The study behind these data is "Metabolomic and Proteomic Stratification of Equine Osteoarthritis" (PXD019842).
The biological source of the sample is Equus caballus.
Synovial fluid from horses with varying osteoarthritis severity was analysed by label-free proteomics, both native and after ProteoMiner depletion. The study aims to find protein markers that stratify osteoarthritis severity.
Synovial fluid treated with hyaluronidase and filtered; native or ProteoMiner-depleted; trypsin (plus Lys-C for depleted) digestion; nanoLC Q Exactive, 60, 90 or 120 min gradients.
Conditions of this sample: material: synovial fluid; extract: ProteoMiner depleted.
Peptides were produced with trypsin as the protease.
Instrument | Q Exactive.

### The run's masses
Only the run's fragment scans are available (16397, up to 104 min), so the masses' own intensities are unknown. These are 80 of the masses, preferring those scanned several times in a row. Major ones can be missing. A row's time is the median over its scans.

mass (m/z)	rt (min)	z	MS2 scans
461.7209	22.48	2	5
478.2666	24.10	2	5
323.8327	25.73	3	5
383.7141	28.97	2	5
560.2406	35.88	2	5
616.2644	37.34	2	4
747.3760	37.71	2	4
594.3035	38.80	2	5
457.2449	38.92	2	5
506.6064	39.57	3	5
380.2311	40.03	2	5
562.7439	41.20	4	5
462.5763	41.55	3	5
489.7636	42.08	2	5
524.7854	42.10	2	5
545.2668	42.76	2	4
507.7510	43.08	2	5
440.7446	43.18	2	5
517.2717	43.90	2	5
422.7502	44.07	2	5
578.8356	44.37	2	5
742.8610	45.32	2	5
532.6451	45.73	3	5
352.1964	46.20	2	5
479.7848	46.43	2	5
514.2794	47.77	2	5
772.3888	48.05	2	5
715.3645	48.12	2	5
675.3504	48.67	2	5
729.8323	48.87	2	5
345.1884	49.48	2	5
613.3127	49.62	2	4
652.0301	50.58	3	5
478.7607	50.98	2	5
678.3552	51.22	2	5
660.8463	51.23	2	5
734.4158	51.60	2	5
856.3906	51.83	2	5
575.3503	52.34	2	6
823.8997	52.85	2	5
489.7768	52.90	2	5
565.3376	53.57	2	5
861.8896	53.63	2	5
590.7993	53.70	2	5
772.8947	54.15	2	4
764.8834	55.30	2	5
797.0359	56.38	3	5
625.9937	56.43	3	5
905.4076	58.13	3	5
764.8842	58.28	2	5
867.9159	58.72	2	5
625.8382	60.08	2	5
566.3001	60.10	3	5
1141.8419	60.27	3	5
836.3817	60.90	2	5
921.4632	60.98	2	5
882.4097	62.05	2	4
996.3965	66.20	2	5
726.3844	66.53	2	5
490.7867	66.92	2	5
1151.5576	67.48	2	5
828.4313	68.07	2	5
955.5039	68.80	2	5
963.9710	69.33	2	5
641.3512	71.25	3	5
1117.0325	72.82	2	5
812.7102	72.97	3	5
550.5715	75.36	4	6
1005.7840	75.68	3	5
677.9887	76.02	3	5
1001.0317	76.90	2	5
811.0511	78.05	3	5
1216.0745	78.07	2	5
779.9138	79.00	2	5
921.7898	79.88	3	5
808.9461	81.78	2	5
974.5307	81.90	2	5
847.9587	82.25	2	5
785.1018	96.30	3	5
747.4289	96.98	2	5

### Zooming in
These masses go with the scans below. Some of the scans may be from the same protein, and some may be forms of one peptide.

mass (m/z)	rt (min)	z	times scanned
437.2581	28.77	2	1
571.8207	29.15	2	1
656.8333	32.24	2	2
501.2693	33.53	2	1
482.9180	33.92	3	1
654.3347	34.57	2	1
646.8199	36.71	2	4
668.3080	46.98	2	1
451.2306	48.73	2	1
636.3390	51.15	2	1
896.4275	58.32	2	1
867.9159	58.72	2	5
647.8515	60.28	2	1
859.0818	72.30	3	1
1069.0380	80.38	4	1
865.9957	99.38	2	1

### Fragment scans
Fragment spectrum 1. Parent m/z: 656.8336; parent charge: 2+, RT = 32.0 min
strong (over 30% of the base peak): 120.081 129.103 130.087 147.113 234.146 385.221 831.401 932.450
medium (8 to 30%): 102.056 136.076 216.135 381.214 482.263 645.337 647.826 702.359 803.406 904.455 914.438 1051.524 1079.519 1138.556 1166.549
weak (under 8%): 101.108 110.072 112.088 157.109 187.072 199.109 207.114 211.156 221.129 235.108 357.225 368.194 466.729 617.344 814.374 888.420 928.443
Fragment annotation: y1 at 147.11; y2 at 234.15; y3 at 381.21; y8 at 928.44; b3 at 385.22; b5 at 645.34; b6 at 702.36; b7 at 831.40; b8 at 932.45; b8++ at 466.73; b9 at 1079.52; b10 at 1166.55; y1-H2O at 129.10; y1-NH3 at 130.09; y2-H2O at 216.14; b3-NH3 at 368.19; b7-NH3 at 814.37; b8-H2O at 914.44; a3 at 357.23; a5 at 617.34; a7 at 803.41; a8 at 904.46; a9 at 1051.52; a10 at 1138.56; precursor-H2O++ at 647.83; int(GE) at 187.07; int(FS-CO) at 207.11; int(FS) at 235.11; imm K at 101.11; imm E at 102.06; imm R-NH3 at 112.09; imm F at 120.08; imm Y at 136.08
Top hit: RVEPYGETFSK [99%]

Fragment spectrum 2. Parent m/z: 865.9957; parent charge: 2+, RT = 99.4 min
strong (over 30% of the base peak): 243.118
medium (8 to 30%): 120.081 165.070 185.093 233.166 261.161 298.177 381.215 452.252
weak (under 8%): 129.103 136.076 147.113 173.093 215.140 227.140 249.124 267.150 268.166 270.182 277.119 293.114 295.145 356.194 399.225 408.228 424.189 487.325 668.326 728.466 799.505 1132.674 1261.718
Fragment annotation: y1 at 147.11; y4 at 487.33; y6 at 728.47; y7 at 799.51; y10 at 1132.67; y11 at 1261.72; b2 at 185.09; b3 at 298.18; b4 at 399.23; y1-H2O at 129.10; b4-H2O at 381.22; b5-H2O at 452.25; b7-H2O at 668.33; a3 at 270.18; int(LQN) at 356.19; imm F at 120.08
Top hit: [Acetyl]-AALTAESFVALQNLLK [99%]

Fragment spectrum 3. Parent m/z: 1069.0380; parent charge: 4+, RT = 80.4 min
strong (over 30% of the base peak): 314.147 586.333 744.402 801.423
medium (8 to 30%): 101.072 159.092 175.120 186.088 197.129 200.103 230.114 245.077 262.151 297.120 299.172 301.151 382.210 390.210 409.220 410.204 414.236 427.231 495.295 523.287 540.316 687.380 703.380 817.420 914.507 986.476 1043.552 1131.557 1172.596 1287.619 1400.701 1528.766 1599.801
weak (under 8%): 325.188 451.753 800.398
Fragment annotation: y1 at 175.12; y2 at 262.15; y3 at 390.21; y5 at 586.33; y6 at 687.38; y7 at 744.40; y8 at 801.42; y9 at 914.51; y10 at 1043.55; y11 at 1172.60; y12 at 1287.62; y13 at 1400.70; y14 at 1528.77; y15 at 1599.80; y15++ at 800.40; b2 at 186.09; b3 at 314.15; b4 at 427.23; b5 at 540.32; b6 at 703.38; b7 at 817.42; b9 at 1131.56; b3-NH3 at 297.12; b4-H2O at 409.22; b4-NH3 at 410.20; b5-NH3 at 523.29; b8-NH3 at 986.48; a1 at 101.07; int(PV) at 197.13; int(AQ) at 200.10; int(TQ) at 230.11; int(DE) at 245.08; int(GQI) at 299.17; int(TAQ) at 301.15; int(PVQ) at 325.19; int(LTAQ) at 414.24; imm W at 159.09
Top hit: QGQIIYNWQGAQSTQDEVAASAILTAQLDEELGGTPVQSR [99%]

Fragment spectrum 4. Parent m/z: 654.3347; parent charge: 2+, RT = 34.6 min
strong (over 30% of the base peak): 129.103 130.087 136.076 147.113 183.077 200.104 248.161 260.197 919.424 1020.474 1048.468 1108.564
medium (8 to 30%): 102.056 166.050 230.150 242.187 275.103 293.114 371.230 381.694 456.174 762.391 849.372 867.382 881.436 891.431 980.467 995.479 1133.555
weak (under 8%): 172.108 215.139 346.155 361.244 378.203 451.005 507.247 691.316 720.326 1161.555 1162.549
Fragment annotation: y1 at 147.11; y2 at 260.20; y7 at 881.44; y8 at 995.48; y9 at 1108.56; b2 at 200.10; b8 at 919.42; b9 at 1048.47; b10 at 1161.56; y1-H2O at 129.10; y1-NH3 at 130.09; y2-H2O at 242.19; y3-H2O at 371.23; b2-NH3 at 183.08; a2 at 172.11; a8 at 891.43; a9 at 1020.47; a10 at 1133.56; imm E at 102.06; b10 iso1 at 1162.55
Top hit: AQINQNVEELK and a sodium ion in place of a proton (+21.982 Da), position not fixed by the fragments [90%]

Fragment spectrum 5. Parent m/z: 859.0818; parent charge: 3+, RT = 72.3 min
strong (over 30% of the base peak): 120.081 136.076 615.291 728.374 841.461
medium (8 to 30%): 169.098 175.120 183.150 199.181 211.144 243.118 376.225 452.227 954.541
Fragment annotation: y1 at 175.12; y3 at 452.23; y4 at 615.29; y5 at 728.37; y6 at 841.46; y7 at 954.54; int(PA) at 169.10; imm F at 120.08; imm Y at 136.08
Top hit: VDPATYGQFYGGDSYIILYNYR [90%]

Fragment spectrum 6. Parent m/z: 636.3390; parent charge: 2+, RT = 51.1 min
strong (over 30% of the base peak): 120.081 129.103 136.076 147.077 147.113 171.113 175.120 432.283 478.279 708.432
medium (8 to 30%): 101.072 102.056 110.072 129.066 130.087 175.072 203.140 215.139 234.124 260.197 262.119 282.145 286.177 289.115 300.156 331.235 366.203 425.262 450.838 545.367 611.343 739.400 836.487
Fragment annotation: y1 at 147.11; y2 at 260.20; y3 at 331.24; y4 at 432.28; y5 at 545.37; y6 at 708.43; y7 at 836.49; b2 at 175.07; b3 at 289.12; y1-H2O at 129.10; y1-NH3 at 130.09; a2 at 147.08; int(IT) at 215.14; int(NF-CO) at 234.12; int(NF) at 262.12; int(ITA) at 286.18; imm Q at 101.07; imm F at 120.08; imm Y at 136.08
Top hit: SSNFQYITALK [99%]

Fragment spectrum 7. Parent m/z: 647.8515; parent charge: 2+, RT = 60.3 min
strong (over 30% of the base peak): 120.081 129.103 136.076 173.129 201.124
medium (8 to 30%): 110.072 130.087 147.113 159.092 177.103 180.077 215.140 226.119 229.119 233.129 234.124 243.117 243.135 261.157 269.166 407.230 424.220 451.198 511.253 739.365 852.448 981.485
Fragment annotation: y1 at 147.11; y2 at 261.16; y3 at 424.22; y4 at 511.25; y6 at 739.37; y7 at 852.45; y8 at 981.49; b2 at 201.12; y1-H2O at 129.10; y1-NH3 at 130.09; a2 at 173.13; int(LE-CO) at 215.14; int(LD) at 229.12; int(LE) at 243.14; imm Y at 136.08
Top hit: SLLELDLSYNK [99%]

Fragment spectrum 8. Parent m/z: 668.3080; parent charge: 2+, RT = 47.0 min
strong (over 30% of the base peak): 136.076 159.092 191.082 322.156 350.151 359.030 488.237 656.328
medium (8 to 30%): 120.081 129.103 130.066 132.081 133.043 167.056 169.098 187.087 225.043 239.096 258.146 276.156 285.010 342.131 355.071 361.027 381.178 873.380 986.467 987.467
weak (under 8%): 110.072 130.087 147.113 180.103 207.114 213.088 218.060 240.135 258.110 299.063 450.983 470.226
Fragment annotation: y1 at 147.11; y2 at 276.16; y4 at 488.24; y6 at 656.33; y8 at 873.38; y9 at 986.47; b2 at 350.15; y1-H2O at 129.10; y1-NH3 at 130.09; y2-H2O at 258.15; y4-H2O at 470.23; a2 at 322.16; int(PA) at 169.10; int(PD) at 213.09; int(GC[Carbamidomethyl]) at 218.06; int(PDE) at 342.13; int(PAPD) at 381.18; imm C(cam) at 133.04; imm Y at 136.08; imm W at 159.09; y9 iso1 at 987.47
Top hit: YWLGC[Carbamidomethyl]PAPDEK [99%]

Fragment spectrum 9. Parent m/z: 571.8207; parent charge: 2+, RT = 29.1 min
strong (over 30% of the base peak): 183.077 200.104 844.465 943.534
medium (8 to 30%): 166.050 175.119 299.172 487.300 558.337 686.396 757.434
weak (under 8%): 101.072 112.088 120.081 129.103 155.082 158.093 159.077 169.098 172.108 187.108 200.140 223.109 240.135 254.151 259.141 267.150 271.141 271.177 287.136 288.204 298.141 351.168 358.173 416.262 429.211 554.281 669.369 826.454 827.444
Fragment annotation: y1 at 175.12; y2 at 288.20; y3 at 416.26; y4 at 487.30; y5 at 558.34; y6 at 686.40; y7 at 757.43; y8 at 844.47; y9 at 943.53; b2 at 200.10; b3 at 299.17; y1-NH3 at 158.09; y6-NH3 at 669.37; y8-H2O at 826.45; y8-NH3 at 827.44; b2-NH3 at 183.08; a2 at 172.11; a3 at 271.18; int(SA) at 159.08; int(VS-H2O) at 169.10; int(VS) at 187.11; int(AQA) at 271.14; int(SAQ) at 287.14; int(SAQA) at 358.17; imm Q at 101.07; imm R-NH3 at 112.09
Top hit: AQVSAQAAQLR [75%]

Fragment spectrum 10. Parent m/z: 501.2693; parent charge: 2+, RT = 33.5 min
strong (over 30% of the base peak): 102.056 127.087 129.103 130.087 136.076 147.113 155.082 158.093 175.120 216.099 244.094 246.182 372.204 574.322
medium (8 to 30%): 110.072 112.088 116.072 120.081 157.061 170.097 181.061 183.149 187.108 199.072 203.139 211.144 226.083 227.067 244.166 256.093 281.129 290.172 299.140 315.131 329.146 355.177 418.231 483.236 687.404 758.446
Fragment annotation: y1 at 147.11; y2 at 246.18; y4 at 418.23; y6 at 574.32; y7 at 687.40; y8 at 758.45; b2 at 244.09; b3 at 315.13; y1-H2O at 129.10; y1-NH3 at 130.09; b2-H2O at 226.08; b2-NH3 at 227.07; a2 at 216.10; int(GVGD) at 329.15; imm E at 102.06
Top hit: NEALGVGDVK [99%]

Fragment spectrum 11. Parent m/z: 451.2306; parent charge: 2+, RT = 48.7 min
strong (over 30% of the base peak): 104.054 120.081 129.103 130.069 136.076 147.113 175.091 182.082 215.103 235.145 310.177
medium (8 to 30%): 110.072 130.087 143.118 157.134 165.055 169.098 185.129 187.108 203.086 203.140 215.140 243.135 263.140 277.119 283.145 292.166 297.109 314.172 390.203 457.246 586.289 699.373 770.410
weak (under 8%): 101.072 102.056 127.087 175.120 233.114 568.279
Fragment annotation: y1 at 147.11; y2 at 310.18; y3 at 457.25; y4 at 586.29; y5 at 699.37; y6 at 770.41; b2 at 203.09; y1-H2O at 129.10; y1-NH3 at 130.09; y2-H2O at 292.17; y4-H2O at 568.28; a2 at 175.09; int(AL-CO) at 157.13; int(AL) at 185.13; int(LE-CO) at 215.14; int(LE) at 243.14; int(EF) at 277.12; int(ALE) at 314.17; int(LEF) at 390.20; imm E at 102.06; imm M at 104.05; imm F at 120.08; imm Y at 136.08
Top hit: MALEFYK [99%]

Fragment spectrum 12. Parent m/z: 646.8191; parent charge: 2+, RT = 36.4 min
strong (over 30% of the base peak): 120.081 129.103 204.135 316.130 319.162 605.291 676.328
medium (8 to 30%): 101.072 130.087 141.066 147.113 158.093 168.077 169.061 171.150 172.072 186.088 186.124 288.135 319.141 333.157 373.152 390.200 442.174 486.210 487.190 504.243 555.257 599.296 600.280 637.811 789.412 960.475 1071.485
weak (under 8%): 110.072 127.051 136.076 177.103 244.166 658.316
Fragment annotation: y1 at 147.11; y2 at 204.14; y3 at 319.16; y4 at 390.20; y5 at 504.24; y6 at 605.29; y7 at 676.33; y8 at 789.41; y10 at 960.48; b2 at 186.09; b3 at 333.16; y1-H2O at 129.10; y1-NH3 at 130.09; y2-H2O at 186.12; y7-H2O at 658.32; b2-H2O at 168.08; b2-NH3 at 169.06; b3-NH3 at 316.13; b4-NH3 at 373.15; b5-H2O at 486.21; b5-NH3 at 487.19; b6-H2O at 599.30; b6-NH3 at 600.28; b11-H2O at 1071.49; a1 at 101.07; a2 at 158.09; precursor-H2O++ at 637.81; int(GN) at 172.07; int(FGN) at 319.14; imm F at 120.08
Top hit: QGFGNIATNADGK [99%]

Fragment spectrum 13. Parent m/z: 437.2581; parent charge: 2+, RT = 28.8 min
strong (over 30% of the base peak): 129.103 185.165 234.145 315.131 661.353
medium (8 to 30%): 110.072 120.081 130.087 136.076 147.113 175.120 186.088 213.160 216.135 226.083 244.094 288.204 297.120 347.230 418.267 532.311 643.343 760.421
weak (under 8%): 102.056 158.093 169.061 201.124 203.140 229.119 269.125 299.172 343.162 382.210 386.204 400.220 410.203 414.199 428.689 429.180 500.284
Fragment annotation: y1 at 147.11; y2 at 234.15; y3 at 347.23; y4 at 418.27; y5 at 532.31; y6 at 661.35; y7 at 760.42; b2 at 213.16; y1-H2O at 129.10; y1-NH3 at 130.09; y2-H2O at 216.14; y4-NH3++ at 201.12; y6-H2O at 643.34; a2 at 185.17; int(NA-CO) at 158.09; int(NA) at 186.09; int(EN-H2O) at 226.08; int(VE) at 229.12; int(EN) at 244.09; int(ENA-H2O) at 297.12; int(NAL) at 299.17; int(ENA) at 315.13; int(VEN) at 343.16; int(NALS) at 386.20; int(VENA) at 414.20; imm E at 102.06
Top hit: LVENALSK [99%]

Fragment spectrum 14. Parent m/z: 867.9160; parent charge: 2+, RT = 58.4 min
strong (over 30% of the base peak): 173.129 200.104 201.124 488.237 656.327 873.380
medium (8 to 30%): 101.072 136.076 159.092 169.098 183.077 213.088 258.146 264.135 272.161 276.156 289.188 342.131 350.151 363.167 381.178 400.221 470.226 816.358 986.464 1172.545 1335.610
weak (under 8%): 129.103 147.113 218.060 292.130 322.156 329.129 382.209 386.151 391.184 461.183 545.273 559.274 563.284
Relative to scan 8, this peptide measures about 399.22 Da heavier. The peaks in common include that scan's y1, y2, y4, y6, y8 and y9.
Fragment annotation: y1 at 147.11; y2 at 276.16; y3 at 391.18; y4 at 488.24; y5 at 559.27; y6 at 656.33; y7 at 816.36; y8 at 873.38; y9 at 986.46; y10 at 1172.55; y11 at 1335.61; b2 at 201.12; b3 at 272.16; b4 at 400.22; b5 at 563.28; y1-H2O at 129.10; y2-H2O at 258.15; y4-H2O at 470.23; b4-H2O at 382.21; b5-H2O at 545.27; a2 at 173.13; int(PA) at 169.10; int(AQ) at 200.10; int(PD) at 213.09; int(GC[Carbamidomethyl]) at 218.06; int(QY-CO) at 264.14; int(QY) at 292.13; int(YW-CO) at 322.16; int(C[Carbamidomethyl]PA) at 329.13; int(PDE) at 342.13; int(YW) at 350.15; int(AQY) at 363.17; int(PAPD) at 381.18; int(GC[Carbamidomethyl]PA) at 386.15; imm Q at 101.07; imm Y at 136.08; imm W at 159.09
Top hit: SIAQYWLGC[Carbamidomethyl]PAPDEK [99%]

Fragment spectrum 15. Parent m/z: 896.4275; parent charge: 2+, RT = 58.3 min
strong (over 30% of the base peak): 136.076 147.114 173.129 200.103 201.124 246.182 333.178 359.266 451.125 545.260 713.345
Fragment annotation: y1 at 147.11; y2 at 333.18; y4 at 545.26; y6 at 713.35; b2 at 201.12; a2 at 173.13; int(AQ) at 200.10; imm Y at 136.08
Top hit: SIAQYWLGC[Carbamidomethyl]PAPDE[Carbamidomethyl]K [40%]

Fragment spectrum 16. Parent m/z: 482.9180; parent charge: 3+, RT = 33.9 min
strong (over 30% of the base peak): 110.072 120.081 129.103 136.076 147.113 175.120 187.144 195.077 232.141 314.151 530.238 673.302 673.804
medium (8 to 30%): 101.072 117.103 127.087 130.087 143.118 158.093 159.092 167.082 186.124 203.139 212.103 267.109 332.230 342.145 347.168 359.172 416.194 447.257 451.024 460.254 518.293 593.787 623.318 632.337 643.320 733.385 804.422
Fragment annotation: y1 at 147.11; y3 at 332.23; y4 at 447.26; y5 at 518.29; y6 at 632.34; y7 at 733.39; y8 at 804.42; b2 at 212.10; b3 at 359.17; b4 at 416.19; b5 at 530.24; b6 at 643.32; y1-H2O at 129.10; y1-NH3 at 130.09; b2-NH3 at 195.08; b3-NH3 at 342.15; a1 at 127.09; imm Q at 101.07; imm F at 120.08
Top hit: [Delta:H(2)C(2)]-QGFGNIATNADGKK [90%]

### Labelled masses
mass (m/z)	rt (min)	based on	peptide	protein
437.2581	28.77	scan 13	LVENALSK	BPIFA2
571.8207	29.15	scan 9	AQVSAQAAQLR (uncertain)	-
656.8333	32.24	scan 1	RVEPYGETFSK	APOA4
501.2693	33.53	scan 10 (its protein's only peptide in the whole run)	NEALGVGDVK	TES (rests on one peptide)
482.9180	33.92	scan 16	[Delta:H(2)C(2)]-QGFGNIATNADGKK	FGB
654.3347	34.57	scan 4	AQINQNVEELK with a sodium ion in place of a proton (+21.982 Da) (unlocalised)	APOA4
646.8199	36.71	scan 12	QGFGNIATNADGK	FGB
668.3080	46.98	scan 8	YWLGC[Carbamidomethyl]PAPDEK	VTN
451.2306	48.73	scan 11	MALEFYK	Sushi domain-containing protein (F6YWC0)
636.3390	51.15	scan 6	SSNFQYITALK	FGB
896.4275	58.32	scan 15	SIAQYWLGC[Carbamidomethyl]PAPDE[Carbamidomethyl]K (only a guess)	VTN, if the peptide is right
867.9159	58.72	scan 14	SIAQYWLGC[Carbamidomethyl]PAPDEK	VTN
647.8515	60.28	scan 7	SLLELDLSYNK	LUM
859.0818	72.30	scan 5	VDPATYGQFYGGDSYIILYNYR	GSN
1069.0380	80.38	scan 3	QGQIIYNWQGAQSTQDEVAASAILTAQLDEELGGTPVQSR	GSN
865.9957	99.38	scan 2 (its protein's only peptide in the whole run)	[Acetyl]-AALTAESFVALQNLLK	COMMD9 (rests on one peptide)

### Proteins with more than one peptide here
- Scans 1 and 4: 2 peptides of Apolipoprotein A-IV (APOA4, A0A5F5PEE6). These scans cover residues 188-198 and 306-316 of its 381 residues.
- Scans 3 and 5: 2 peptides of Gelsolin (GSN, Q28372). These scans cover residues 409-430 and 435-474 of its 731 residues.
- Scans 6, 12 and 16: 3 peptides of Fibrinogen beta chain (FGB, F6PH38). These scans cover residues 146-156 and 305-318 of its 495 residues.
- Scans 8 and 14: 2 peptides of Vitronectin (VTN, F6V881). These scans cover residues 471-485 of its 485 residues. Scan 15 may belong here too.